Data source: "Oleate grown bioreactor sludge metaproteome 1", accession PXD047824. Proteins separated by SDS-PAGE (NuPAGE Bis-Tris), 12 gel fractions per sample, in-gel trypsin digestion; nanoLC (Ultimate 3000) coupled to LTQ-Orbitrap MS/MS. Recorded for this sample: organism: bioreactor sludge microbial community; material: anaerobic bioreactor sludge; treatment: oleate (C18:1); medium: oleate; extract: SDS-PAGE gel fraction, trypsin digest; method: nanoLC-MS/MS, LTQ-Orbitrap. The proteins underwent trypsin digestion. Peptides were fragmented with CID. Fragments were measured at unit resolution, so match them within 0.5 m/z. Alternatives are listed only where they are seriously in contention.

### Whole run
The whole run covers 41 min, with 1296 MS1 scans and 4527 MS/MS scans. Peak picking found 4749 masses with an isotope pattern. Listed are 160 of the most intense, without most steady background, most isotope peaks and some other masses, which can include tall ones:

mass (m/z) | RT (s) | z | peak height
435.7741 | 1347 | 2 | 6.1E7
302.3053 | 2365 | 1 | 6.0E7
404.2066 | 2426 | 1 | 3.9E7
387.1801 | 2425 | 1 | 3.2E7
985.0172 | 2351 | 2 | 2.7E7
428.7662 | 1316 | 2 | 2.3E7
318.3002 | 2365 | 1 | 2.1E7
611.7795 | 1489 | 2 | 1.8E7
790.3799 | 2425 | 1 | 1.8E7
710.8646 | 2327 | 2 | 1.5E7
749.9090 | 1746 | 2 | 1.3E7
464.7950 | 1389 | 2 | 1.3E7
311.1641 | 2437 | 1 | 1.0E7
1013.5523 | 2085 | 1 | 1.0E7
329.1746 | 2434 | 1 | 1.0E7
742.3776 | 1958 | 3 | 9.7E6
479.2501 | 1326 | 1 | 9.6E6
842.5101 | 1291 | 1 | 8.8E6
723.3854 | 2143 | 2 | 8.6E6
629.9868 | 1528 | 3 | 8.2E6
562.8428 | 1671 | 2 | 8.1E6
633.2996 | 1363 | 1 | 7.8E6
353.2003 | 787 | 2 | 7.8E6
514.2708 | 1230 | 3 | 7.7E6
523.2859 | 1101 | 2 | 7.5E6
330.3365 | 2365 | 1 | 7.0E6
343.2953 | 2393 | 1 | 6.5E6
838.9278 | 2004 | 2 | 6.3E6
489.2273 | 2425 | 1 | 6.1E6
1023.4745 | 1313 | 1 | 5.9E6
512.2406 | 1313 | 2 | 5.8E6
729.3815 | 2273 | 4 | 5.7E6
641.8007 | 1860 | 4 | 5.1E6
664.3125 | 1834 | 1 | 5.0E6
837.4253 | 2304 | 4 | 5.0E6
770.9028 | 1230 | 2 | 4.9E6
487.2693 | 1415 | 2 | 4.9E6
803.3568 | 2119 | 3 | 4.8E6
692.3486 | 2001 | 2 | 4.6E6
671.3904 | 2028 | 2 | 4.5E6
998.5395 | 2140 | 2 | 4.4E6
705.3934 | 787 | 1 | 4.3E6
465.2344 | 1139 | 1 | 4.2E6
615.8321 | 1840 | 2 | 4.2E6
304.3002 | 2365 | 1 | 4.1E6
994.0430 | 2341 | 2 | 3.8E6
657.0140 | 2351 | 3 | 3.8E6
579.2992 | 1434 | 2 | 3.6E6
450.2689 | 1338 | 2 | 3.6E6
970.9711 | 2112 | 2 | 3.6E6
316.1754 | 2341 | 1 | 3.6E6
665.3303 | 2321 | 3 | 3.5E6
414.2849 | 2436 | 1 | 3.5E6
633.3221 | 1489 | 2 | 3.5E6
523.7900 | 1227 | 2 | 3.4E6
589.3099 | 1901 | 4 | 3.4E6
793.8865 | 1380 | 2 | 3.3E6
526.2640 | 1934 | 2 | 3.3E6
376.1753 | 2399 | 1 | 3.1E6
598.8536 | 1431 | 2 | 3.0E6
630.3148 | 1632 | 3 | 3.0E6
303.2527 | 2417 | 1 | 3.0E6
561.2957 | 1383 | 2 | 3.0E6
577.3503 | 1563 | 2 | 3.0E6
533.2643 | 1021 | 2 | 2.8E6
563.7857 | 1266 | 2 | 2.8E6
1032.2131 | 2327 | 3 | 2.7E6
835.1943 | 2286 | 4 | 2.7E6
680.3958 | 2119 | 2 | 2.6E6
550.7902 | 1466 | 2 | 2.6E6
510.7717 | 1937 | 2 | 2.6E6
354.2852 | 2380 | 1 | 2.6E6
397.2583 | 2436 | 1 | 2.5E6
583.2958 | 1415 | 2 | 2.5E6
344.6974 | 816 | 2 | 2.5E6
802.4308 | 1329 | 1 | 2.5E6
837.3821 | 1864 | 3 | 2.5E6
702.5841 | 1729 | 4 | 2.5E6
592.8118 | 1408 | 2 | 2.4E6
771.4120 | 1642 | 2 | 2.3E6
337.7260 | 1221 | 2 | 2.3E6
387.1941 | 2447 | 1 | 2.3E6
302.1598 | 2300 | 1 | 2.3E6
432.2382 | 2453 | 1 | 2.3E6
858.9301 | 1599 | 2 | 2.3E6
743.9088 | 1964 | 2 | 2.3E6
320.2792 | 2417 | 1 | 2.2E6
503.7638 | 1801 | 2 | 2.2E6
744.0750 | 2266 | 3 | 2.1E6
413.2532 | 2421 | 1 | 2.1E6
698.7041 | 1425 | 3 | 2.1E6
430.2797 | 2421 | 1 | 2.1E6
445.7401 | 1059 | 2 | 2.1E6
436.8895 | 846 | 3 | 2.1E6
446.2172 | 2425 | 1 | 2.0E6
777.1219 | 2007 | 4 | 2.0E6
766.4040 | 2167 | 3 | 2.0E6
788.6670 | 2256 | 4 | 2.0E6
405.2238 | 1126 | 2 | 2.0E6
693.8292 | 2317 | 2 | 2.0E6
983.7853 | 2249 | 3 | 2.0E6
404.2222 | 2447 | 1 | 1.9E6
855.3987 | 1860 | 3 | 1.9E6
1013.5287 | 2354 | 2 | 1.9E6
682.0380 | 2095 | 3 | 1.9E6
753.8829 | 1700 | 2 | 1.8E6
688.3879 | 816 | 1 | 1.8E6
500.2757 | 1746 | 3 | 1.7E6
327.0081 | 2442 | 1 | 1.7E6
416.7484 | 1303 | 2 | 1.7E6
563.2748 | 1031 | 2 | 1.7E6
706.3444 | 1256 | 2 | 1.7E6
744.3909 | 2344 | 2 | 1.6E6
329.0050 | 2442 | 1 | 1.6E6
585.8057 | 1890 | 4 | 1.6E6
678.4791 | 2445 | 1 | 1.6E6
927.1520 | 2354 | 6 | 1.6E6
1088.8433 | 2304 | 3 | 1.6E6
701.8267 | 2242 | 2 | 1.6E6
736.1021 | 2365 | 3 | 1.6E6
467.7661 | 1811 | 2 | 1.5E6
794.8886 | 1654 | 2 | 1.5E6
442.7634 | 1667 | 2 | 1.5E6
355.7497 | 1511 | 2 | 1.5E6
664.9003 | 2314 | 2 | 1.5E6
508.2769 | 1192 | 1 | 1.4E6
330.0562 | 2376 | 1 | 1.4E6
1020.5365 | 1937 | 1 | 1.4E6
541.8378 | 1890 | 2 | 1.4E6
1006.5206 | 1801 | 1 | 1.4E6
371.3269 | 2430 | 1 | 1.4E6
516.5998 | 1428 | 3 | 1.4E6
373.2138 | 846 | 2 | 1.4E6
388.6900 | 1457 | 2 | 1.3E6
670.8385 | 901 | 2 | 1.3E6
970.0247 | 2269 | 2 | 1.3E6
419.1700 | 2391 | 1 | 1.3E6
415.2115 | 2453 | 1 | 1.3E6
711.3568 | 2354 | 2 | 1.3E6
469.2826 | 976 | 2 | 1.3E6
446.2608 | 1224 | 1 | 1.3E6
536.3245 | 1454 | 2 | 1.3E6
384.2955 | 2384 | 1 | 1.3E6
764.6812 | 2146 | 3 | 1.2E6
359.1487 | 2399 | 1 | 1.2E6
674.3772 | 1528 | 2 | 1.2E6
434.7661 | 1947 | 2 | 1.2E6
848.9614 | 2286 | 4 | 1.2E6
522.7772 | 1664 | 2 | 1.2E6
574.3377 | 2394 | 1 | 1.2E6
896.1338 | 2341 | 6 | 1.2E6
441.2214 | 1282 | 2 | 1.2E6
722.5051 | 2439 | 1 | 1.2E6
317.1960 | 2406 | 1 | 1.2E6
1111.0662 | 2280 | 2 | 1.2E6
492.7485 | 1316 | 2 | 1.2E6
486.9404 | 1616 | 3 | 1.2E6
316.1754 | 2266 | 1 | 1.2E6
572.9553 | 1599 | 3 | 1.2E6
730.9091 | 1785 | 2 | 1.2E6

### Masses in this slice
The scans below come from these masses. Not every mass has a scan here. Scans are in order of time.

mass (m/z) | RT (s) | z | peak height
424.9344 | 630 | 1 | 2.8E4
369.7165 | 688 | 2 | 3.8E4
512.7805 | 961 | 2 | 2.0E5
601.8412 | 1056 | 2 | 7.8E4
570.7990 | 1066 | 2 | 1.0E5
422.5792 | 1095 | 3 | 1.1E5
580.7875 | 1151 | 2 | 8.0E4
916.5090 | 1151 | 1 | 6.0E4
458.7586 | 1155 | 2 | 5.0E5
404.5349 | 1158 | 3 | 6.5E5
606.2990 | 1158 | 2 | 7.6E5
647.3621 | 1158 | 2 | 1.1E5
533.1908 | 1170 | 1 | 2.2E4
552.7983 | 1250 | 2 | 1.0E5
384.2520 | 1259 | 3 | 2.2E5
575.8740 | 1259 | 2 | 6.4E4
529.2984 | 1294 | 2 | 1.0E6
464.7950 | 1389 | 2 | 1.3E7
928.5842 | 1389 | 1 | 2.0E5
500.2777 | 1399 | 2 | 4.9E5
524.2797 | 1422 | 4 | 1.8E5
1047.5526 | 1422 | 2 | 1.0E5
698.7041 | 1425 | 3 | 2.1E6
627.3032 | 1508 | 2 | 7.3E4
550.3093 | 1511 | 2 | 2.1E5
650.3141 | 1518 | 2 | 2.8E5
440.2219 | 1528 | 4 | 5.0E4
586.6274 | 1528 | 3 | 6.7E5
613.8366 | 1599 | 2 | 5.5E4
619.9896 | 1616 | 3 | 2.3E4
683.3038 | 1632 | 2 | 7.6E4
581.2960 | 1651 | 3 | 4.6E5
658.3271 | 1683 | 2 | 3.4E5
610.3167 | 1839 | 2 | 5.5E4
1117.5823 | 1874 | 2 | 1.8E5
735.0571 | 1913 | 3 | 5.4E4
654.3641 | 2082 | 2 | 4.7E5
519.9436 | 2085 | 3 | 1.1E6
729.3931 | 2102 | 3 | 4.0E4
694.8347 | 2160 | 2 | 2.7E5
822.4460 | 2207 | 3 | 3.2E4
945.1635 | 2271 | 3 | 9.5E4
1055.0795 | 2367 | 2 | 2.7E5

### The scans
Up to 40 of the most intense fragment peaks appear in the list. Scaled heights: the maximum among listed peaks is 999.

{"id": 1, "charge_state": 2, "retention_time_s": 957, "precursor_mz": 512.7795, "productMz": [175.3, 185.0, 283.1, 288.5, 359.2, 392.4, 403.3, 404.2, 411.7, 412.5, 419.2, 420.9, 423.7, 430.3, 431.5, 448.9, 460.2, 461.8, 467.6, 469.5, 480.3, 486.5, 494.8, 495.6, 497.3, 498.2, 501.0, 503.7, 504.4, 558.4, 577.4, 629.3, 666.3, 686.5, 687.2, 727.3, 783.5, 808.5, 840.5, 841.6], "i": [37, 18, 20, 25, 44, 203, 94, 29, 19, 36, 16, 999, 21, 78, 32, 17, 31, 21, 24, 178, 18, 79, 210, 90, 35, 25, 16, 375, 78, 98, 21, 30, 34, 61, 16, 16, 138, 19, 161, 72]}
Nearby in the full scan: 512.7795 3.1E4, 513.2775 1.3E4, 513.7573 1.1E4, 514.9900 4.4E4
Sequence: SPGPGAQAAIR
Probability: 99%
Could also be: none in contention
Annotated peaks: 175.3 -> y_1, 359.2 -> y_3, 430.3 -> y_4, 558.4 -> y_5, 629.3 -> y_6, 686.5 -> y_7, 783.5 -> y_8, 392.4 -> y_8^2+, 840.5 -> y_9, 420.9 -> y_9^2+, 469.5 -> y_10^2+, 666.3 -> b_8, 577.4 -> b_7-H2O, 503.7 -> precursor-H2O^2+, 841.6 -> y_9 13C

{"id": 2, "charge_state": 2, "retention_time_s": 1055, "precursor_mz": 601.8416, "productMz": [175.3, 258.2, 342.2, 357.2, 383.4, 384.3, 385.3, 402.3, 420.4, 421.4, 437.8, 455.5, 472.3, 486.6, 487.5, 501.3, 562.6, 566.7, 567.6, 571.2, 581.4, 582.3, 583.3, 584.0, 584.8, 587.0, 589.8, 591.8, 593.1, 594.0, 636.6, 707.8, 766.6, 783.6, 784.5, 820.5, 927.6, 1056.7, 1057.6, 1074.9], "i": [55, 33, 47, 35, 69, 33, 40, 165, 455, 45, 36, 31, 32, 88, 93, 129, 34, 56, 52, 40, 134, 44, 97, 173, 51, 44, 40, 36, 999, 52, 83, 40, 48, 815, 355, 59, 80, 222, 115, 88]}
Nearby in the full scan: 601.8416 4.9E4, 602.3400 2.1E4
Sequence: RILIATDGSEK
Probability: 95%
Could also be: none in contention
Annotated peaks: 420.4 -> y_4, 636.6 -> y_6, 820.5 -> y_8, 383.4 -> b_3, 783.6 -> b_7, 927.6 -> b_9, 1056.7 -> b_10, 258.2 -> y_2-H2O, 402.3 -> y_4-H2O, 766.6 -> b_7-NH3, 593.1 -> precursor-H2O^2+, 421.4 -> y_4 13C, 784.5 -> b_7 13C, 1057.6 -> b_10 13C

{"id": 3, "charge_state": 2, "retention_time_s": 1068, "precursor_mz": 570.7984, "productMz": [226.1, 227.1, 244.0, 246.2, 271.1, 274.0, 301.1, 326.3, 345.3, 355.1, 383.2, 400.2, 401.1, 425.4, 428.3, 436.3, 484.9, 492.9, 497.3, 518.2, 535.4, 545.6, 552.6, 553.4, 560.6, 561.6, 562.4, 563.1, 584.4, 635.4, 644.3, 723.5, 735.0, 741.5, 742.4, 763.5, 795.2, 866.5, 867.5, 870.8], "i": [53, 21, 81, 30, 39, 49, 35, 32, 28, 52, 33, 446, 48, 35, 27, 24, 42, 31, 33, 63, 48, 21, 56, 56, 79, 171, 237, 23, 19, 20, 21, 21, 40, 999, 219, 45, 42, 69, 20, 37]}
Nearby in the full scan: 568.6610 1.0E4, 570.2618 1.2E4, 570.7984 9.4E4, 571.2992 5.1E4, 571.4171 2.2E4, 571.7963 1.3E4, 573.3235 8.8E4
Sequence: VGNEPSPELAK
Probability: 99%
Could also be: none in contention
Annotated peaks: 644.3 -> y_6, 741.5 -> y_7, 492.9 -> y_9^2+, 271.1 -> b_3, 400.2 -> b_4, 497.3 -> b_5, 584.4 -> b_6, 723.5 -> y_7-H2O, 383.2 -> b_4-NH3, 561.6 -> precursor-H2O^2+, 401.1 -> b_4 13C, 742.4 -> y_7 13C

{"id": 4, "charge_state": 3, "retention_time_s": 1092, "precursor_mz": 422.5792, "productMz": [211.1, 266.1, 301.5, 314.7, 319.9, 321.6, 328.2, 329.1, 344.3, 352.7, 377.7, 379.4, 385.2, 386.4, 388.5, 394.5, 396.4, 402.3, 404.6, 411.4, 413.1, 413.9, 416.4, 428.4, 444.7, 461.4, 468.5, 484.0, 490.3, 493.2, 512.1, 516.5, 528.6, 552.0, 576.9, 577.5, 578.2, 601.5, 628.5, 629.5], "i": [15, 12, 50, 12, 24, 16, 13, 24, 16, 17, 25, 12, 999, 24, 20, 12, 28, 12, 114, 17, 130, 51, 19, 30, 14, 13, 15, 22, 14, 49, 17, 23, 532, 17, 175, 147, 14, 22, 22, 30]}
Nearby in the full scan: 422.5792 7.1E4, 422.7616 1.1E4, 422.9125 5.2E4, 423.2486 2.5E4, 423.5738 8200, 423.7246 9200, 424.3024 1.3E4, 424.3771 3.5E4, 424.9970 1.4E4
Sequence: LPAEVKPEQVR
Probability: 98%
Could also be: none in contention
Annotated peaks: 628.5 -> y_5, 428.4 -> y_7^2+, 528.6 -> y_9^2+, 576.9 -> y_10^2+, 385.2 -> y_10^3+, 319.9 -> b_6^2+

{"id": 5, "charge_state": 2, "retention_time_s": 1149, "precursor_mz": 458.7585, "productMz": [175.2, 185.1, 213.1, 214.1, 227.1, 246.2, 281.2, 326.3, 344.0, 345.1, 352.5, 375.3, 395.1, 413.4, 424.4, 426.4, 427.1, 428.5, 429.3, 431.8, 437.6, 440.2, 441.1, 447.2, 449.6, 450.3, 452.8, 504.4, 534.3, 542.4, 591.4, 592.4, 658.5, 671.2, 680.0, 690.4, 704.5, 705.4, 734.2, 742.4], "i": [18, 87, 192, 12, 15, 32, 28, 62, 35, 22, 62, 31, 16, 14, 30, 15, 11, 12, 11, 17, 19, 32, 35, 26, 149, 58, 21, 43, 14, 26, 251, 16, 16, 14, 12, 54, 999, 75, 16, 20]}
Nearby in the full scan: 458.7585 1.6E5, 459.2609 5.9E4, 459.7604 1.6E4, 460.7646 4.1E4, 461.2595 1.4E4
Sequence: LVISEEAR
Probability: 95%
Could also be: none in contention
Annotated peaks: 246.2 -> y_2, 375.3 -> y_3, 504.4 -> y_4, 591.4 -> y_5, 704.5 -> y_6, 213.1 -> b_2, 326.3 -> b_3, 542.4 -> b_5, 185.1 -> a_2, 449.6 -> precursor-H2O^2+, 592.4 -> y_5 13C, 705.4 -> y_6 13C

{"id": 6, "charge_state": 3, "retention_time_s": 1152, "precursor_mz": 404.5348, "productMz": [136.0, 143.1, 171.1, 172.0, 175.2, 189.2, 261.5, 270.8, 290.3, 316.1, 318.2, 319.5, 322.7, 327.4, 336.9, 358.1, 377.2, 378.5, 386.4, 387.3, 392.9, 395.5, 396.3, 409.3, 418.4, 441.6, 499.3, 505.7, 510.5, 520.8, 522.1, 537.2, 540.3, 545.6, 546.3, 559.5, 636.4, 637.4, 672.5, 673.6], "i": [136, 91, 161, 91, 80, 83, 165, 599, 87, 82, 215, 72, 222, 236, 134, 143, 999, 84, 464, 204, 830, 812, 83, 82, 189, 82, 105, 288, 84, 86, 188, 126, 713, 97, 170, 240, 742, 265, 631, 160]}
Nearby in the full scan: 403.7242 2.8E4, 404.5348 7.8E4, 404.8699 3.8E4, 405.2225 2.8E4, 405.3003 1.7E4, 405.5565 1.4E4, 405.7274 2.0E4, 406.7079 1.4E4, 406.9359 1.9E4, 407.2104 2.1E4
Sequence: SDKIDLYSDR
Probability: 85%
Could also be: SDKIDIYSDR (confidence 15%)
The I/L forms fit the peaks equally well.
Annotated peaks (top candidate): 290.3 -> y_2, 377.2 -> y_3, 540.3 -> y_4, 270.8 -> y_4^2+, 327.4 -> y_5^2+, 441.6 -> y_7^2+, 505.7 -> y_8^2+, 559.5 -> b_5, 672.5 -> b_6, 336.9 -> b_6^2+, 418.4 -> b_7^2+, 510.5 -> b_9-H2O^2+, 175.2 -> y_1 or a_2, 136.0 -> immonium Y, 673.6 -> b_6 13C

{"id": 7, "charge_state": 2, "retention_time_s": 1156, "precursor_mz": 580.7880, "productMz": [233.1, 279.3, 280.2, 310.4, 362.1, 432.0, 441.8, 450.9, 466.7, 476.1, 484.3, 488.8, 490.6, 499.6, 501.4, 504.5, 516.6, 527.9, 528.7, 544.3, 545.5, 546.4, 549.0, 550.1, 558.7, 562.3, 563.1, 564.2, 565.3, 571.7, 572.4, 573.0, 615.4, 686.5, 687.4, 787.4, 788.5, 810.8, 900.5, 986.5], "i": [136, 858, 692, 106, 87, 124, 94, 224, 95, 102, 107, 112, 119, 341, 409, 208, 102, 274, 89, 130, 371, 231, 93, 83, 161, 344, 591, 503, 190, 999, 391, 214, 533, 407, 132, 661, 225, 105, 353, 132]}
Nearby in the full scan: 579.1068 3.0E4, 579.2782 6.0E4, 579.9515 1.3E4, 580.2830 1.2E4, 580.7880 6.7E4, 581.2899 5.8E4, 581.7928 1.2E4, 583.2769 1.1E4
Sequence: YPLTANPNDR
Probability: 99%
Could also be: none in contention
Annotated peaks: 501.4 -> y_4, 615.4 -> y_5, 686.5 -> y_6, 787.4 -> y_7, 900.5 -> y_8, 450.9 -> y_8^2+, 499.6 -> y_9^2+, 546.4 -> b_5, 986.5 -> b_9, 484.3 -> y_4-NH3, 441.8 -> y_8-H2O^2+, 233.1 -> a_2, 571.7 -> precursor-H2O^2+, 687.4 -> y_6 13C, 788.5 -> y_7 13C

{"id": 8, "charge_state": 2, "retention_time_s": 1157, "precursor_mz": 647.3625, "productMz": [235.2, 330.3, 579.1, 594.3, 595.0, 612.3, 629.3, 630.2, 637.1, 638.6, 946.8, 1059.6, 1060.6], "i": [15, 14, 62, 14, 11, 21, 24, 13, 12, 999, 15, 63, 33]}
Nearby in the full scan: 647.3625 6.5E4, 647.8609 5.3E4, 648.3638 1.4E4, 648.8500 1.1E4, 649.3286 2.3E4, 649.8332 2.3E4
Sequence: HPIQEVTLGATK
Probability: 90%
Could also be: none in contention
Annotated peaks: 1059.6 -> y_10, 579.1 -> y_11^2+, 235.2 -> b_2, 330.3 -> b_3-H2O, 638.6 -> precursor-H2O^2+, 1060.6 -> y_10 13C

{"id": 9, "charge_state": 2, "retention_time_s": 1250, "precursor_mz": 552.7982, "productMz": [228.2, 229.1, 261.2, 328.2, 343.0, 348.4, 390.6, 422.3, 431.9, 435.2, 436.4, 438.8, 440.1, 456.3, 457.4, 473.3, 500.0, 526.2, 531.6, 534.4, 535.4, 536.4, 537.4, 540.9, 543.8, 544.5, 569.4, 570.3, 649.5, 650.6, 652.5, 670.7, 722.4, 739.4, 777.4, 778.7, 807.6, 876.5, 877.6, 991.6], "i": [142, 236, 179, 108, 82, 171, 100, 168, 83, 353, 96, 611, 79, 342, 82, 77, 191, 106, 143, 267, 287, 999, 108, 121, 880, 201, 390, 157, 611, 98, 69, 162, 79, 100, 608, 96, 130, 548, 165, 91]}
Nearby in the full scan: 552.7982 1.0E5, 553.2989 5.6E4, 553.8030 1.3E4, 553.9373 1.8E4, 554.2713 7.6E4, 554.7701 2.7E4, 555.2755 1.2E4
Sequence: IDVQITSSGGK
Probability: 99%
Could also be: none in contention
Annotated peaks: 261.2 -> y_3, 348.4 -> y_4, 435.2 -> y_5, 536.4 -> y_6, 649.5 -> y_7, 777.4 -> y_8, 876.5 -> y_9, 438.8 -> y_9^2+, 991.6 -> y_10, 229.1 -> b_2, 328.2 -> b_3, 456.3 -> b_4, 569.4 -> b_5, 652.5 -> b_6-H2O, 739.4 -> b_7-H2O, 543.8 -> precursor-H2O^2+, 436.4 -> y_5 13C, 457.4 -> b_4 13C, 537.4 -> y_6 13C, 570.3 -> b_5 13C, 650.6 -> y_7 13C, 877.6 -> y_9 13C

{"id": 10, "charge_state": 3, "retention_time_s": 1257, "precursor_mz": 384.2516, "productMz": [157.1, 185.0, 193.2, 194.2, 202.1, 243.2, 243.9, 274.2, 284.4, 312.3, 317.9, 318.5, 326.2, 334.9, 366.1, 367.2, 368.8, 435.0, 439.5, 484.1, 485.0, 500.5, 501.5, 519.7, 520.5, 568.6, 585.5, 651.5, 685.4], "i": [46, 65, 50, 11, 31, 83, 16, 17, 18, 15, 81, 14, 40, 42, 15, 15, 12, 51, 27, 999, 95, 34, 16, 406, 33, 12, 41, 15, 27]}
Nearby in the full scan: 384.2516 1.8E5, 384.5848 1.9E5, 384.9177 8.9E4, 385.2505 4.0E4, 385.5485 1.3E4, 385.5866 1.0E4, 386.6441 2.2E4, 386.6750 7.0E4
Sequence: IANRPVLIVR
Probability: 98%
Could also be: none in contention
Annotated peaks: 500.5 -> y_4, 484.1 -> y_8^2+, 519.7 -> y_9^2+, 185.0 -> b_2, 326.2 -> b_6^2+, 439.5 -> b_8^2+

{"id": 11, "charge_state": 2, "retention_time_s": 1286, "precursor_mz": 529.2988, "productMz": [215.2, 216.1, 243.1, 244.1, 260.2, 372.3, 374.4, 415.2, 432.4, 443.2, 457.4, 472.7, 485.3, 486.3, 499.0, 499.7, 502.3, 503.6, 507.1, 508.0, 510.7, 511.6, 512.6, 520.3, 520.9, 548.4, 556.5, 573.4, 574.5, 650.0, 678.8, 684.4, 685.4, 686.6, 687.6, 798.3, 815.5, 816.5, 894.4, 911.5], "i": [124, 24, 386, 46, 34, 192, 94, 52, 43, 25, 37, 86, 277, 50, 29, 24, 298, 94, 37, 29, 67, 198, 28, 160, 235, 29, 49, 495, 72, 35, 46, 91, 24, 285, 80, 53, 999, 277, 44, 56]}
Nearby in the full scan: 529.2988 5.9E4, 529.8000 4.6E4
Sequence: IEEIAQNLK
Probability: 99%
Could also be: none in contention
Annotated peaks: 260.2 -> y_2, 374.4 -> y_3, 502.3 -> y_4, 573.4 -> y_5, 686.6 -> y_6, 815.5 -> y_7, 472.7 -> y_8^2+, 243.1 -> b_2, 372.3 -> b_3, 485.3 -> b_4, 684.4 -> b_6, 911.5 -> b_8, 894.4 -> b_8-NH3, 215.2 -> a_2, 520.3 -> precursor-H2O^2+, 486.3 -> b_4 13C, 574.5 -> y_5 13C, 685.4 -> b_6 13C, 687.6 -> y_6 13C, 816.5 -> y_7 13C

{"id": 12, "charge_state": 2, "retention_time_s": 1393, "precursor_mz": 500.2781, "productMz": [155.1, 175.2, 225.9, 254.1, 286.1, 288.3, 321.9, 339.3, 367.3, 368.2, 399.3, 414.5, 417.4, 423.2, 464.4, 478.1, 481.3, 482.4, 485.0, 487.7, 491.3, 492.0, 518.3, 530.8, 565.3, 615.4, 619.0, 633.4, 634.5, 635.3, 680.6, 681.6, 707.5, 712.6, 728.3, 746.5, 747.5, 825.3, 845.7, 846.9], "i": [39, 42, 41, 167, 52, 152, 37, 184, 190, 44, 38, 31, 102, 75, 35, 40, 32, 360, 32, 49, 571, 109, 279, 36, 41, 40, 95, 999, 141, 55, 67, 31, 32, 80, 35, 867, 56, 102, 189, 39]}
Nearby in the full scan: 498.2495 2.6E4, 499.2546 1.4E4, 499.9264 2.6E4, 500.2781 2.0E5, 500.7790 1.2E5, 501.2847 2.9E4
Sequence: GPVLDTEIR
Probability: 99%
Could also be: none in contention
Annotated peaks: 175.2 -> y_1, 288.3 -> y_2, 417.4 -> y_3, 518.3 -> y_4, 633.4 -> y_5, 746.5 -> y_6, 845.7 -> y_7, 423.2 -> y_7^2+, 155.1 -> b_2, 254.1 -> b_3, 367.3 -> b_4, 482.4 -> b_5, 712.6 -> b_7, 399.3 -> y_3-H2O, 615.4 -> y_5-H2O, 464.4 -> b_5-H2O, 339.3 -> a_4, 491.3 -> precursor-H2O^2+, 368.2 -> b_4 13C, 634.5 -> y_5 13C, 747.5 -> y_6 13C, 846.9 -> y_7 13C

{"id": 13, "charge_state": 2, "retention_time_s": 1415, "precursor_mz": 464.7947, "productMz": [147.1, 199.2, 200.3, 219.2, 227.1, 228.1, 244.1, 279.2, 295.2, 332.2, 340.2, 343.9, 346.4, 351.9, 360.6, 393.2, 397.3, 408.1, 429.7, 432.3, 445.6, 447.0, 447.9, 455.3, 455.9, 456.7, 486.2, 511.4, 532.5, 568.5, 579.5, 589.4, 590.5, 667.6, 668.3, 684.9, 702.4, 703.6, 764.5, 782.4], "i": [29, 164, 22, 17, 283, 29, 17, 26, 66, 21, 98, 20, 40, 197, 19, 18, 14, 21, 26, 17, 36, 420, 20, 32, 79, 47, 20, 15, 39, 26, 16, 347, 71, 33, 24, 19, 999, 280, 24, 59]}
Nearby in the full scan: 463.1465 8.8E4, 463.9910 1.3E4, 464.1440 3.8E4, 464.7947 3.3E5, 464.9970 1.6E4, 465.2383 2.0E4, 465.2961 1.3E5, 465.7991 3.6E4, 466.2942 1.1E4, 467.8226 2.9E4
Sequence: LLIGSVAQK
Probability: 99%
Could also be: none in contention
Annotated peaks: 147.1 -> y_1, 346.4 -> y_3, 532.5 -> y_5, 589.4 -> y_6, 295.2 -> y_6^2+, 702.4 -> y_7, 351.9 -> y_7^2+, 227.1 -> b_2, 340.2 -> b_3, 397.3 -> b_4, 782.4 -> b_8, 764.5 -> b_8-H2O, 199.2 -> a_2, 455.9 -> precursor-H2O^2+, 590.5 -> y_6 13C, 703.6 -> y_7 13C

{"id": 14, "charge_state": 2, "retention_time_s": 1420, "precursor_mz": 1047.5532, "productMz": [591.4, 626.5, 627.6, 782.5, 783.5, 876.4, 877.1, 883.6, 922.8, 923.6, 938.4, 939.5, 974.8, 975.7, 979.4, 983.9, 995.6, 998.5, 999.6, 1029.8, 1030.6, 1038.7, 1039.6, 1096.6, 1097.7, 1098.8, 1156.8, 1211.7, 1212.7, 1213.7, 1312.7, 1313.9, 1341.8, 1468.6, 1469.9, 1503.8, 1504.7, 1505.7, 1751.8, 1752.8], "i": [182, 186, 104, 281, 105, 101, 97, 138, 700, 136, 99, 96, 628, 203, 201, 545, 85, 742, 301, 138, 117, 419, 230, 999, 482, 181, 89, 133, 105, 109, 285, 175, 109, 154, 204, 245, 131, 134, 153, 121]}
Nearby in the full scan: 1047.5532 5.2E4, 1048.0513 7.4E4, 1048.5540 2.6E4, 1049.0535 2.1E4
Sequence: HIIQVYEDTGGVRPGEPVK
Probability: 99%
Could also be: none in contention
Annotated peaks: 626.5 -> y_6, 782.5 -> y_7, 938.4 -> y_9, 995.6 -> y_10, 1096.6 -> y_11, 1211.7 -> y_12, 1503.8 -> y_14, 922.8 -> y_17^2+, 979.4 -> y_18^2+, 591.4 -> b_5, 883.6 -> b_7, 998.5 -> b_8, 1156.8 -> b_10, 1213.7 -> b_11, 1312.7 -> b_12, 1468.6 -> b_13, 1751.8 -> b_16, 876.4 -> b_16^2+, 974.8 -> b_18^2+, 1038.7 -> precursor-H2O^2+, 783.5 -> y_7 13C, 999.6 -> b_8 13C, 1097.7 -> y_11 13C, 1212.7 -> y_12 13C, 1313.9 -> b_12 13C, 1504.7 -> y_14 13C, 1752.8 -> b_16 13C

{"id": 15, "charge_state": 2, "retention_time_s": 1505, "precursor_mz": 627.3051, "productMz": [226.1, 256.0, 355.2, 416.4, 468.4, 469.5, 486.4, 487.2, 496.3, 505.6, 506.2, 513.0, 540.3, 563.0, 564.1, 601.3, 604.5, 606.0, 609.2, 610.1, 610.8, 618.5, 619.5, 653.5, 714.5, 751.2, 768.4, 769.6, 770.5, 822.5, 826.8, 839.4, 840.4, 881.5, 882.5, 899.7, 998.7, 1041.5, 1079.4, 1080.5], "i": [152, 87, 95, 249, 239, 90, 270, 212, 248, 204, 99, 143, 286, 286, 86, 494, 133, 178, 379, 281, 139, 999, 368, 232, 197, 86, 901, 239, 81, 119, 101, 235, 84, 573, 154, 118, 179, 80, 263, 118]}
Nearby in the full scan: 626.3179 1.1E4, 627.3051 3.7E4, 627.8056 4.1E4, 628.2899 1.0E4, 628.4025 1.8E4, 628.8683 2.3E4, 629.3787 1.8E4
Relative to scan 6, the neutral mass is about 42.01 Da heavier. Recurring here: that scan's y_4 and y_8^2+. Shifted by that mass: scan 6's b_5 to 601.3, b_6 to 714.5.
Sequence: (ac)-SDKIDLYSDR
Probability: 80%
Could also be: (ac)-SDKIDIYSDR (confidence 15%)
The I/L forms fit the peaks equally well.
Annotated peaks (top candidate): 540.3 -> y_4, 653.5 -> y_5, 768.4 -> y_6, 881.5 -> y_7, 505.6 -> y_8^2+, 563.0 -> y_9^2+, 486.4 -> b_4, 601.3 -> b_5, 714.5 -> b_6, 1079.4 -> b_9, 355.2 -> b_3-H2O, 468.4 -> b_4-H2O, 618.5 -> precursor-H2O^2+, 469.5 -> b_4-H2O 13C, 769.6 -> y_6 13C, 882.5 -> y_7 13C, 1080.5 -> b_9 13C

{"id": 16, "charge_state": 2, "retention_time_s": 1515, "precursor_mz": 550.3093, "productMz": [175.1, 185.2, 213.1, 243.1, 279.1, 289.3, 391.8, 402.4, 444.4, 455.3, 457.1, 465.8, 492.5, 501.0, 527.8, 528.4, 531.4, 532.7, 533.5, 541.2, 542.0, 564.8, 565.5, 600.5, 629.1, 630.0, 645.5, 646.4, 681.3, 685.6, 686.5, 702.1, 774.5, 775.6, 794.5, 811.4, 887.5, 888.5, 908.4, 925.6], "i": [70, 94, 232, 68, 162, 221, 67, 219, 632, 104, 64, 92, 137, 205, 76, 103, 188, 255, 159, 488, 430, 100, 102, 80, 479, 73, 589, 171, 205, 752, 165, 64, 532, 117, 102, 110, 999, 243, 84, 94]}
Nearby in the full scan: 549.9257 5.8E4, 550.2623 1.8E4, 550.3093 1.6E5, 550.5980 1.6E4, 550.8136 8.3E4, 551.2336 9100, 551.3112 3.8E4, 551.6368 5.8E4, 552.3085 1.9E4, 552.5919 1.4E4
Sequence: VLLENELNR
Probability: 99%
Could also be: none in contention
Annotated peaks: 175.1 -> y_1, 289.3 -> y_2, 402.4 -> y_3, 531.4 -> y_4, 645.5 -> y_5, 774.5 -> y_6, 887.5 -> y_7, 444.4 -> y_7^2+, 501.0 -> y_8^2+, 213.1 -> b_2, 455.3 -> b_4, 811.4 -> b_7, 925.6 -> b_8, 794.5 -> b_7-NH3, 185.2 -> a_2, 541.2 -> precursor-H2O^2+, 646.4 -> y_5 13C, 775.6 -> y_6 13C, 888.5 -> y_7 13C

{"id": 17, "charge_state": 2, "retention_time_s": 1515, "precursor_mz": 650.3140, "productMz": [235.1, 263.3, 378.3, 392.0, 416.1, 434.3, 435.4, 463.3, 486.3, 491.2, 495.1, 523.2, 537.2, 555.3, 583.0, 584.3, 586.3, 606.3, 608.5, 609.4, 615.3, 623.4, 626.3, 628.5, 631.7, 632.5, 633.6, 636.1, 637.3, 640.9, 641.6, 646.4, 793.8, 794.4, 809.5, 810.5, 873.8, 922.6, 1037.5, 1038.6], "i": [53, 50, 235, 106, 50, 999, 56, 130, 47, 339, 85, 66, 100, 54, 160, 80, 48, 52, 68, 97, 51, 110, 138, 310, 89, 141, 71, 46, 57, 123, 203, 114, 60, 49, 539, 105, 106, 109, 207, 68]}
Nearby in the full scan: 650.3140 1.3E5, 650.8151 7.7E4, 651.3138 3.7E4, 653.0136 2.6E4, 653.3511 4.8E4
Sequence: VYDLYPDGTTR
Probability: 99%
Could also be: none in contention
Annotated peaks: 434.3 -> y_4, 646.4 -> y_6, 809.5 -> y_7, 922.6 -> y_8, 1037.5 -> y_9, 263.3 -> b_2, 378.3 -> b_3, 491.2 -> b_4, 637.3 -> b_5-NH3, 235.1 -> a_2, 463.3 -> a_4, 626.3 -> a_5, 641.6 -> precursor-H2O^2+, 435.4 -> y_4 13C, 810.5 -> y_7 13C, 1038.6 -> y_9 13C

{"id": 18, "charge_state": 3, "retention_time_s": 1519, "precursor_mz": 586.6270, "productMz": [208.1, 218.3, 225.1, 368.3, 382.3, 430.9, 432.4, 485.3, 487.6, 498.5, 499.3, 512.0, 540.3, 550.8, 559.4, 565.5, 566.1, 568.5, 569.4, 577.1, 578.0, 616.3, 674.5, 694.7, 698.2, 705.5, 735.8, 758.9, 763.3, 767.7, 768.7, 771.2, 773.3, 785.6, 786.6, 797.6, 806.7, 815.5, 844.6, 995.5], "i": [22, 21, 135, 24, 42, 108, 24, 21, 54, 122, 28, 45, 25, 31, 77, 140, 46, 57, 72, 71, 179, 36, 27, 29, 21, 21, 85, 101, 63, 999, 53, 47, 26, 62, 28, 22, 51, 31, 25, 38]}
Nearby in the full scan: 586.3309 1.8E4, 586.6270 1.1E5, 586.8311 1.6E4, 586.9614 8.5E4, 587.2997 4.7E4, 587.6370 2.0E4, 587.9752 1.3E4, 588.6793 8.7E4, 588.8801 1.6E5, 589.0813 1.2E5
Sequence: SHPM(ox)FFPLSEHTIAK
Probability: 98%
Could also be: none in contention
Annotated peaks: 218.3 -> y_2, 432.4 -> y_4, 569.4 -> y_5, 785.6 -> y_7, 995.5 -> y_9, 498.5 -> y_9^2+, 767.7 -> y_13^2+, 225.1 -> b_2, 616.3 -> b_5, 763.3 -> b_6, 771.2 -> b_13^2+, 430.9 -> b_7^2+ or y_11^3+, 786.6 -> y_7 13C

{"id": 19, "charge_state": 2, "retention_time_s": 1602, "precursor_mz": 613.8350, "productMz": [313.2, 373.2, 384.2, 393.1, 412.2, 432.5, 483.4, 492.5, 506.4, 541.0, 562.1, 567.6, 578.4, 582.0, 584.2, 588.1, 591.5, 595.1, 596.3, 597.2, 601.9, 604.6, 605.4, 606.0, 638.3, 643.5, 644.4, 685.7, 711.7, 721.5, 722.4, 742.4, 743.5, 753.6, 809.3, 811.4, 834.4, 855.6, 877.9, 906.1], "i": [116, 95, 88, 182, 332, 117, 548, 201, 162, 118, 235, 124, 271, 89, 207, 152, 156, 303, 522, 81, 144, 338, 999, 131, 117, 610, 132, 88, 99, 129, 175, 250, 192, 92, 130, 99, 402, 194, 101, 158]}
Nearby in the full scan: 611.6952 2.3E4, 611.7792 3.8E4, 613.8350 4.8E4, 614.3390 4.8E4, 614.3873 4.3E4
Sequence: NEQLVHLAFR
Probability: 99%
Could also be: none in contention
Annotated peaks: 393.1 -> y_3, 506.4 -> y_4, 643.5 -> y_5, 742.4 -> y_6, 855.6 -> y_7, 492.5 -> y_8^2+, 584.2 -> b_5, 721.5 -> b_6, 834.4 -> b_7, 604.6 -> precursor-H2O^2+, 644.4 -> y_5 13C

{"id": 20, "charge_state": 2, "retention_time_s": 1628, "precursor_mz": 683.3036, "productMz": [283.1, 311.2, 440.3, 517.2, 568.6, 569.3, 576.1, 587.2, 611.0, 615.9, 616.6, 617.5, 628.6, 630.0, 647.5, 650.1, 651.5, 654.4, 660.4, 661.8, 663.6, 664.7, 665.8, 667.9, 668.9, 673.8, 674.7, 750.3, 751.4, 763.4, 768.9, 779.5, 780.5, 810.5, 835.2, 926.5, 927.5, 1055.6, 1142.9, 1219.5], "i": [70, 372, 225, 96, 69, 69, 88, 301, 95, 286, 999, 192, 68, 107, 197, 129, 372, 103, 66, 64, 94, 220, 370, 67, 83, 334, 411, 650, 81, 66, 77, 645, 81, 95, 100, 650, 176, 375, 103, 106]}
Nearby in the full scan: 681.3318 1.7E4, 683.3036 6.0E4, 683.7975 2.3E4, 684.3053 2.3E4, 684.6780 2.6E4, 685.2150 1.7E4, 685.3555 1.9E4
Sequence: M(ox)YEFYPDGTVK
Probability: 99%
Could also be: none in contention
Annotated peaks: 616.6 -> y_6, 779.5 -> y_7, 926.5 -> y_8, 1055.6 -> y_9, 311.2 -> b_2, 440.3 -> b_3, 587.2 -> b_4, 750.3 -> b_5, 1219.5 -> b_10, 569.3 -> b_4-H2O, 283.1 -> a_2, 674.7 -> precursor-H2O^2+, 617.5 -> y_6 13C, 751.4 -> b_5 13C, 780.5 -> y_7 13C, 927.5 -> y_8 13C

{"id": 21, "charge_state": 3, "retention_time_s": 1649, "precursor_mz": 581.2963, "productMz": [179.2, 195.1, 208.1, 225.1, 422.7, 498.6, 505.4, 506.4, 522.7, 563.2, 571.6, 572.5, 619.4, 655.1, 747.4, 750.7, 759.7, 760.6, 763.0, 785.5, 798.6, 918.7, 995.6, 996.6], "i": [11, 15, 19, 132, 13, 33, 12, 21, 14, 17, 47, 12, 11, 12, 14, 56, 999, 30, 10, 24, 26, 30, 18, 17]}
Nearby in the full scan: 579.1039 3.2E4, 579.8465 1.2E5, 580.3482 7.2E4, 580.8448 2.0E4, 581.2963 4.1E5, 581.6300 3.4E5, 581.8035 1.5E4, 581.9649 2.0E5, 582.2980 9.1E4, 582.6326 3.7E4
Compared with scan 18, the neutral mass is about 15.99 Da lighter. Recurring here: that scan's b_2, y_7, y_9 and y_9^2+. Shifted by that mass, divided by the ion's charge: that scan's y_13^2+ to 759.7.
Sequence: SHPMFFPLSEHTIAK
Probability: 99%
Could also be: none in contention
Annotated peaks: 785.5 -> y_7, 995.6 -> y_9, 498.6 -> y_9^2+, 571.6 -> y_10^2+, 759.7 -> y_13^2+, 225.1 -> b_2, 798.6 -> b_14^2+, 750.7 -> y_13-H2O^2+

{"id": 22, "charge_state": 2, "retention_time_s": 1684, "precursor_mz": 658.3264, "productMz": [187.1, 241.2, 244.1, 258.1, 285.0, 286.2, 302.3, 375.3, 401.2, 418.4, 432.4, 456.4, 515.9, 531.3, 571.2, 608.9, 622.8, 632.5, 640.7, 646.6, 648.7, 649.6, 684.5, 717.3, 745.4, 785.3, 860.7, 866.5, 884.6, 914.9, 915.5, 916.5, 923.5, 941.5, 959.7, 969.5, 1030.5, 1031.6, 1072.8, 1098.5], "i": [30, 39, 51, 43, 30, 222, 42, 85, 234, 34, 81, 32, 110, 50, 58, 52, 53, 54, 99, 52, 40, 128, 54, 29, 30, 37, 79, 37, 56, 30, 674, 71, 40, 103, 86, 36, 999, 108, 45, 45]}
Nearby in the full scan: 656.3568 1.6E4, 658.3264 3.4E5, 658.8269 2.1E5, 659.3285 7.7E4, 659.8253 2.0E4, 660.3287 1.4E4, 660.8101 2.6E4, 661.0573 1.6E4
Sequence: VWDPTAEVAEAK
Probability: 90%
Could also be: none in contention
Annotated peaks: 418.4 -> y_4, 717.3 -> y_7, 915.5 -> y_9, 1030.5 -> y_10, 515.9 -> y_10^2+, 608.9 -> y_11^2+, 286.2 -> b_2, 401.2 -> b_3, 969.5 -> b_9, 1098.5 -> b_10, 258.1 -> a_2, 941.5 -> a_9, 649.6 -> precursor-H2O^2+, 916.5 -> y_9 13C, 1031.6 -> y_10 13C

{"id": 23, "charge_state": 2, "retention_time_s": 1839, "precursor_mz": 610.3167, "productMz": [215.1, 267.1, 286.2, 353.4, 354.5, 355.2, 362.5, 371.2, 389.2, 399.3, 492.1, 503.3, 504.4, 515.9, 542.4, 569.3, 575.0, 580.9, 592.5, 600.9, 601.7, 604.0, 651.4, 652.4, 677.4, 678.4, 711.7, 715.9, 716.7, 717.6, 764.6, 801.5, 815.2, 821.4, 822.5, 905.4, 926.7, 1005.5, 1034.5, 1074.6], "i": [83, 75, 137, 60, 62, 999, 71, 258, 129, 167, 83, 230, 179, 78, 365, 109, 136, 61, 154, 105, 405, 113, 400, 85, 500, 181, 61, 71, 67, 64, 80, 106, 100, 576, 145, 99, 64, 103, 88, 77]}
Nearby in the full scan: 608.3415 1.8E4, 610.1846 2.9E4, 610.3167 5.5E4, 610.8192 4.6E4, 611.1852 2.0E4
Sequence: VDAIGIFDNQK
Probability: 95%
Could also be: none in contention
Annotated peaks: 389.2 -> y_3, 651.4 -> y_5, 764.6 -> y_6, 821.4 -> y_7, 1005.5 -> y_9, 503.3 -> y_9^2+, 215.1 -> b_2, 286.2 -> b_3, 399.3 -> b_4, 569.3 -> b_6, 371.2 -> a_4 or y_3-H2O, 601.7 -> precursor-H2O^2+, 652.4 -> y_5 13C, 822.5 -> y_7 13C

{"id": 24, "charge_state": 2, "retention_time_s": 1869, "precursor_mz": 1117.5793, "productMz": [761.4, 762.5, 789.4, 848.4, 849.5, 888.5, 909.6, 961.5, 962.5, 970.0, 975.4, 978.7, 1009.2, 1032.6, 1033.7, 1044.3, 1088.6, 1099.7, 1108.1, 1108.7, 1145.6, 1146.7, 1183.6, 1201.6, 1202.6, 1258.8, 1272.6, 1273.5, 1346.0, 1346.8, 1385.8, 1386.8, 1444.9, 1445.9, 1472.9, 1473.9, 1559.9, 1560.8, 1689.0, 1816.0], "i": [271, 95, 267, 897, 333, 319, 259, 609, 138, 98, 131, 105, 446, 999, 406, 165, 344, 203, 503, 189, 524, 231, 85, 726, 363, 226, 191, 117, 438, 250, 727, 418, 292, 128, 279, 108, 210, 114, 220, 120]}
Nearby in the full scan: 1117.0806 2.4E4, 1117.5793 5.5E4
Sequence: SEAEKEDVSLIAISSQGASAIK selected as M+1
Probability: 99%
Could also be: none in contention
Annotated peaks: 761.4 -> y_8, 848.4 -> y_9, 961.5 -> y_10, 1032.6 -> y_11, 1145.6 -> y_12, 1258.8 -> y_13, 1346.0 -> y_14, 1444.9 -> y_15, 1559.9 -> y_16, 1689.0 -> y_17, 1009.2 -> y_20^2+, 789.4 -> b_7, 888.5 -> b_8, 975.4 -> b_9, 1088.6 -> b_10, 1201.6 -> b_11, 1272.6 -> b_12, 1385.8 -> b_13, 1472.9 -> b_14, 1816.0 -> b_18, 1044.3 -> b_21^2+, 1183.6 -> b_11-H2O, 1108.1 -> precursor-H2O^2+, 762.5 -> y_8 13C, 849.5 -> y_9 13C, 962.5 -> y_10 13C, 1033.7 -> y_11 13C, 1146.7 -> y_12 13C, 1202.6 -> b_11 13C, 1273.5 -> b_12 13C, 1346.8 -> y_14 13C, 1386.8 -> b_13 13C, 1445.9 -> y_15 13C, 1473.9 -> b_14 13C, 1560.8 -> y_16 13C

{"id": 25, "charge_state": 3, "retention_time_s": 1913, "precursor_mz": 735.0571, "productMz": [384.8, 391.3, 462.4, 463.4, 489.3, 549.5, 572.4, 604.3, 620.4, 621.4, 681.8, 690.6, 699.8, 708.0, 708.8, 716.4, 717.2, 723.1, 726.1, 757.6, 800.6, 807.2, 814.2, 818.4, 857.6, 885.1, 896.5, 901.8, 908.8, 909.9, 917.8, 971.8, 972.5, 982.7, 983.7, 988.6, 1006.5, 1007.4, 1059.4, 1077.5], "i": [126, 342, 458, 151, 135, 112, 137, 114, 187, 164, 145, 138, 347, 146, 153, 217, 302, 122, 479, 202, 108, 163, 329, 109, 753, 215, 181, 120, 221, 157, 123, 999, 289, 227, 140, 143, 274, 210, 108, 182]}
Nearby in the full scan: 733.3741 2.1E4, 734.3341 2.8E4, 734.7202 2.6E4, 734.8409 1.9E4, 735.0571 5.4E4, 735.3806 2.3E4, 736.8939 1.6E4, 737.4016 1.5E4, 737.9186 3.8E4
Sequence: LM(ox)DLSLEC(cam)NKPVTLGITGPK selected as M+1
Probability: 90%
Could also be: none in contention
Annotated peaks: 572.4 -> y_6, 982.7 -> y_10, 462.4 -> y_13^3+, 757.6 -> y_14^2+, 814.2 -> y_15^2+, 857.6 -> y_16^2+, 971.8 -> y_18^2+, 489.3 -> b_4, 818.4 -> b_7, 708.8 -> b_12^2+, 699.8 -> b_12-H2O^2+, 983.7 -> y_10 13C

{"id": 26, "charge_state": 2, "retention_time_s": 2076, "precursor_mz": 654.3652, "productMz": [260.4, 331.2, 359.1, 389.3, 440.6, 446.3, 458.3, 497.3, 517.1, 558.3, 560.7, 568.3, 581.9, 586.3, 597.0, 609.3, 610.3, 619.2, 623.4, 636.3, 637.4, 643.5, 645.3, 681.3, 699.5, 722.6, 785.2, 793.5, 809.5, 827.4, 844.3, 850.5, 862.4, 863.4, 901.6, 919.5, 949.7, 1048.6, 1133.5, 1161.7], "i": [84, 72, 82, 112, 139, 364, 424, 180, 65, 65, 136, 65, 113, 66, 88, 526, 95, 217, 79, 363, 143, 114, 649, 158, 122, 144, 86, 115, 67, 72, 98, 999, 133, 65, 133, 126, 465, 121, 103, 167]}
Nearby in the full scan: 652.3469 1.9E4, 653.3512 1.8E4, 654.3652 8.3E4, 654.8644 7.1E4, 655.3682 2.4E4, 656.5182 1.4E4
Sequence: TSGLVGAIYGEIK
Probability: 99%
Could also be: none in contention
Annotated peaks: 260.4 -> y_2, 389.3 -> y_3, 446.3 -> y_4, 609.3 -> y_5, 722.6 -> y_6, 793.5 -> y_7, 850.5 -> y_8, 949.7 -> y_9, 560.7 -> y_11^2+, 359.1 -> b_4, 458.3 -> b_5, 586.3 -> b_7, 699.5 -> b_8, 862.4 -> b_9, 919.5 -> b_10, 1048.6 -> b_11, 1161.7 -> b_12, 497.3 -> b_6-H2O, 568.3 -> b_7-H2O, 901.6 -> b_10-H2O, 331.2 -> a_4, 558.3 -> a_7, 645.3 -> precursor-H2O^2+, 610.3 -> y_5 13C, 863.4 -> b_9 13C

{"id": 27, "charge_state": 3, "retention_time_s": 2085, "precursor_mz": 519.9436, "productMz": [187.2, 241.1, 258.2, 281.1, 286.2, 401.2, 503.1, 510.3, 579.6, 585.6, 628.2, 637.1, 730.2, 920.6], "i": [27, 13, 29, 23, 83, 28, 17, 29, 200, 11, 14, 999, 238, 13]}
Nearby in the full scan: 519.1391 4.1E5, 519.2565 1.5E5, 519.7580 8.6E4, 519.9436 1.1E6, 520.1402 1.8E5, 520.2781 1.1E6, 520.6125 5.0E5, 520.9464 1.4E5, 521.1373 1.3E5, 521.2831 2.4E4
Sequence: VWDPVSEIKDIEK
Probability: 90%
Could also be: none in contention
Annotated peaks: 579.6 -> y_10^2+, 637.1 -> y_11^2+, 730.2 -> y_12^2+, 286.2 -> b_2, 401.2 -> b_3

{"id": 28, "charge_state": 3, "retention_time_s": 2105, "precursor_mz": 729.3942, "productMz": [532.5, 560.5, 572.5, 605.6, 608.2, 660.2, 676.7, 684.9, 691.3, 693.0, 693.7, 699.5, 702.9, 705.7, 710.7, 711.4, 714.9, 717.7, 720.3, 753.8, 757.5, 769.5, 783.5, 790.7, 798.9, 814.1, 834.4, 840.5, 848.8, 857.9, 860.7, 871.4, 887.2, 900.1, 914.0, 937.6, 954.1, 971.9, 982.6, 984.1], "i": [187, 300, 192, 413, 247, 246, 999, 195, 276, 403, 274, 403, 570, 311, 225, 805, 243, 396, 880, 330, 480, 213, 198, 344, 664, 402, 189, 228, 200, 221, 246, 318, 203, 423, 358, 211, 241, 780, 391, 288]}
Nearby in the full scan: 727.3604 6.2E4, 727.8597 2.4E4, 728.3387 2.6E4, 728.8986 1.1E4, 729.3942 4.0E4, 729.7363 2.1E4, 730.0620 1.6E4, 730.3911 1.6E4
Sequence: LMDLSLEC(cam)NKPVTLGITGPK
Probability: 90%
Could also be: none in contention
Annotated peaks: 572.5 -> y_6, 982.6 -> y_10, 693.0 -> y_13^2+, 757.5 -> y_14^2+, 814.1 -> y_15^2+, 857.9 -> y_16^2+, 914.0 -> y_17^2+, 769.5 -> y_8-NH3, 971.9 -> b_18^2+ or y_18^2+

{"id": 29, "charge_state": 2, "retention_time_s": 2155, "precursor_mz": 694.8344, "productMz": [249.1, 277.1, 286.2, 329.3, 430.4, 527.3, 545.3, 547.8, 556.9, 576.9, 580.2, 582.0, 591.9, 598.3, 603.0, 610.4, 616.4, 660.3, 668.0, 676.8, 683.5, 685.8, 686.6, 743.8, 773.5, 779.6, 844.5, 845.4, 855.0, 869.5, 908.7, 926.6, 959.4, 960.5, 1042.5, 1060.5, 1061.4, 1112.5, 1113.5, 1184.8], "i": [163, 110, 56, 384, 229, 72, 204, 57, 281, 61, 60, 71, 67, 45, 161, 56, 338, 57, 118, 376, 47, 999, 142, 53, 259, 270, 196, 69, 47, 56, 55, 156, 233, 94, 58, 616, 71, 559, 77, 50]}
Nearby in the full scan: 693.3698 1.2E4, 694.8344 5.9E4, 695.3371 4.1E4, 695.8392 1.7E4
Sequence: YIWFYADTPGR
Probability: 99%
Could also be: none in contention
Annotated peaks: 329.3 -> y_3, 430.4 -> y_4, 545.3 -> y_5, 616.4 -> y_6, 779.6 -> y_7, 926.6 -> y_8, 1112.5 -> y_9, 556.9 -> y_9^2+, 277.1 -> b_2, 610.4 -> b_4, 773.5 -> b_5, 844.5 -> b_6, 959.4 -> b_7, 1060.5 -> b_8, 527.3 -> y_5-H2O, 598.3 -> y_6-H2O, 547.8 -> y_9-H2O^2+, 1042.5 -> b_8-H2O, 249.1 -> a_2, 685.8 -> precursor-H2O^2+, 845.4 -> b_6 13C, 960.5 -> b_7 13C, 1061.4 -> b_8 13C, 1113.5 -> y_9 13C

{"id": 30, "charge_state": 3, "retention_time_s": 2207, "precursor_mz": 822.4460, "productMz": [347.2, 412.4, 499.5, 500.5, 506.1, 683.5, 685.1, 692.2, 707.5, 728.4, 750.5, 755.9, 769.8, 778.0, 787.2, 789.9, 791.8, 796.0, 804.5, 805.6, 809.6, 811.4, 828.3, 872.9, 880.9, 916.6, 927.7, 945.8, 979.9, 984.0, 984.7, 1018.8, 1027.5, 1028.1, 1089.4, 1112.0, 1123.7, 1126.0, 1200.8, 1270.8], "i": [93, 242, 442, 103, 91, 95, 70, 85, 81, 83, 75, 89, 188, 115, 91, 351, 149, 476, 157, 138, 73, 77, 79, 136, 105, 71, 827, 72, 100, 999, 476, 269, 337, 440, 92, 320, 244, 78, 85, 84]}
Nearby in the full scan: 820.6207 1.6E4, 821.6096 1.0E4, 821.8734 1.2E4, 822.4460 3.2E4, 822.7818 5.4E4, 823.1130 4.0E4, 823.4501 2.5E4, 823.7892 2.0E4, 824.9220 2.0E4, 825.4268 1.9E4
Sequence: AVGYPVQNLM(ox)QPVAVAQAISPAPK
Probability: 60%
Could also be: none in contention
Annotated peaks: 412.4 -> y_4, 499.5 -> y_5, 683.5 -> y_7, 707.5 -> b_13^2+, 828.3 -> b_16^2+, 927.7 -> b_18^2+, 984.0 -> b_19^2+, 1027.5 -> b_20^2+, 1112.0 -> b_22^2+, 1200.8 -> b_11-NH3, 1018.8 -> b_20-H2O^2+, 500.5 -> y_5 13C

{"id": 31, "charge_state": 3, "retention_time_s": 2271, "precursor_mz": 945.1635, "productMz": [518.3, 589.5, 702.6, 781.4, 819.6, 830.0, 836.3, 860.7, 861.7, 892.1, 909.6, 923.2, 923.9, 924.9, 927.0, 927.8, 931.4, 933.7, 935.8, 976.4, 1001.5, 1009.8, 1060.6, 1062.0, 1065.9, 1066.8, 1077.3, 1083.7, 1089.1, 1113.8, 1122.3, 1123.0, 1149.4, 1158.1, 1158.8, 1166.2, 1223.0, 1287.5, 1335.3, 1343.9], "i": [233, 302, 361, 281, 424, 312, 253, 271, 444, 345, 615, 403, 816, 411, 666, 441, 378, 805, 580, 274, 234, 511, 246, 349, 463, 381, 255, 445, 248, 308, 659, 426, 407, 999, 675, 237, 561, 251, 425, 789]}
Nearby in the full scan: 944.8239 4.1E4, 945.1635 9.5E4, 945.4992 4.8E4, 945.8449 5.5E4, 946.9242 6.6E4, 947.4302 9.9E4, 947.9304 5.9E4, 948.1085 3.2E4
Sequence: QAAALIHTSNLYYTENQVLLAEELK selected as M+1
Probability: 40%
Could also be: QAAALIHTSNLYYTEN(deam)QVLLAEELK (confidence 25%); QAAALIHTSN(deam)LYYTENQVLLAEELK (confidence 10%); QAAALIHTSNLYYTENQ(deam)VLLAEELK (confidence 5%)
A deamidated peptide is hard to tell from a heavier isotope of the unmodified one.
Annotated peaks (top candidate): 518.3 -> y_4, 589.5 -> y_5, 702.6 -> y_6, 1009.8 -> b_18^2+, 1065.9 -> b_19^2+, 1123.0 -> b_20^2+, 1158.1 -> b_21^2+, 1223.0 -> b_22^2+, 1287.5 -> b_23^2+, 1343.9 -> b_24^2+

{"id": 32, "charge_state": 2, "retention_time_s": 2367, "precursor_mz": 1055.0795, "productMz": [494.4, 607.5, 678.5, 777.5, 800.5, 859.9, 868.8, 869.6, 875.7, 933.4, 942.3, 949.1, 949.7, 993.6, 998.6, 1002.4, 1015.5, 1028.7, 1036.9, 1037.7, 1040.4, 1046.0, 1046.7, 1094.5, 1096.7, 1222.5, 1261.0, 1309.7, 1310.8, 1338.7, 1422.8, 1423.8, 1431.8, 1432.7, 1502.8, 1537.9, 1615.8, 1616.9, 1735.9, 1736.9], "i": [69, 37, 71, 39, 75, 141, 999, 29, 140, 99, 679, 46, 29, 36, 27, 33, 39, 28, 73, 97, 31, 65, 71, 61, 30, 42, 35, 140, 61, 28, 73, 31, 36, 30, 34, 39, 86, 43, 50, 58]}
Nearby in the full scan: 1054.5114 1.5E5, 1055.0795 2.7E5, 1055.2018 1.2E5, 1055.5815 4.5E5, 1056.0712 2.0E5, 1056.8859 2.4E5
Sequence: ILFPTDLSQTSEVALSFLK
Probability: 99%
Could also be: none in contention
Annotated peaks: 494.4 -> y_4, 607.5 -> y_5, 678.5 -> y_6, 777.5 -> y_7, 993.6 -> y_9, 1094.5 -> y_10, 1222.5 -> y_11, 1309.7 -> y_12, 1422.8 -> y_13, 1537.9 -> y_14, 1735.9 -> y_16, 868.8 -> y_16^2+, 942.3 -> y_17^2+, 800.5 -> b_7, 1015.5 -> b_9, 1431.8 -> b_13, 1502.8 -> b_14, 1615.8 -> b_15, 859.9 -> y_16-H2O^2+ or y_16-NH3^2+, 933.4 -> y_17-H2O^2+ or y_17-NH3^2+, 1310.8 -> y_12 13C, 1423.8 -> y_13 13C, 1432.7 -> b_13 13C, 1616.9 -> b_15 13C, 1736.9 -> y_16 13C

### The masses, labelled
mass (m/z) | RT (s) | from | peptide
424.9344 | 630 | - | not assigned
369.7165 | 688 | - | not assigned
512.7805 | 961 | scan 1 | SPGPGAQAAIR
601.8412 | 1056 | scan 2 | RILIATDGSEK
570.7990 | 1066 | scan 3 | VGNEPSPELAK
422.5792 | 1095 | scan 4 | LPAEVKPEQVR
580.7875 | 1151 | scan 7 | YPLTANPNDR
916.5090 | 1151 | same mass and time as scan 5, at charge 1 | LVISEEAR
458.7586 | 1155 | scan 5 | LVISEEAR
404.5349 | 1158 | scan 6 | SDKIDLYSDR
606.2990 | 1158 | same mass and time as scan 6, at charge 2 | SDKIDLYSDR
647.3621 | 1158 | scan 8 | HPIQEVTLGATK
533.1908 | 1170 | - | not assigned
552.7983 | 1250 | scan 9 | IDVQITSSGGK
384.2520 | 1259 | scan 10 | IANRPVLIVR
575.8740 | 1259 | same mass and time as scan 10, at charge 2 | IANRPVLIVR
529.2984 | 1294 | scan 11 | IEEIAQNLK
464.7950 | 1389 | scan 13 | LLIGSVAQK
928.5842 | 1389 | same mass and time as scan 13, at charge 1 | LLIGSVAQK
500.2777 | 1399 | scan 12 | GPVLDTEIR
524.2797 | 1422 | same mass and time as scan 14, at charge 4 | HIIQVYEDTGGVRPGEPVK
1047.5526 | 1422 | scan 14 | HIIQVYEDTGGVRPGEPVK
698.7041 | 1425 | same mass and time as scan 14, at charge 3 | HIIQVYEDTGGVRPGEPVK
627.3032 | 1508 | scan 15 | (ac)-SDKIDLYSDR (I or L uncertain)
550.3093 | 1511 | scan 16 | VLLENELNR
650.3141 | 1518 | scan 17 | VYDLYPDGTTR
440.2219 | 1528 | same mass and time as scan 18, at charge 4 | SHPM(ox)FFPLSEHTIAK
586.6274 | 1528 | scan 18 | SHPM(ox)FFPLSEHTIAK
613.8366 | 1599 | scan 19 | NEQLVHLAFR
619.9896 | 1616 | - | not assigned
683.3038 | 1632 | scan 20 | M(ox)YEFYPDGTVK
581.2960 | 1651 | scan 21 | SHPMFFPLSEHTIAK
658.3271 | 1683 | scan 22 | VWDPTAEVAEAK
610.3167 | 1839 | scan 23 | VDAIGIFDNQK
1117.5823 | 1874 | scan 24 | SEAEKEDVSLIAISSQGASAIK selected as M+1
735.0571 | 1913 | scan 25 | LM(ox)DLSLEC(cam)NKPVTLGITGPK selected as M+1
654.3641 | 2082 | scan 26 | TSGLVGAIYGEIK
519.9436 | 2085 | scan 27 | VWDPVSEIKDIEK
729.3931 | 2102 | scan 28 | LMDLSLEC(cam)NKPVTLGITGPK
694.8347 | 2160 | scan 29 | YIWFYADTPGR
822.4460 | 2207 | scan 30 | AVGYPVQNLM(ox)QPVAVAQAISPAPK (uncertain)
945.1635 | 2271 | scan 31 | QAAALIHTSNLYYTENQVLLAEELK selected as M+1 (uncertain)
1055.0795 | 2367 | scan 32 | ILFPTDLSQTSEVALSFLK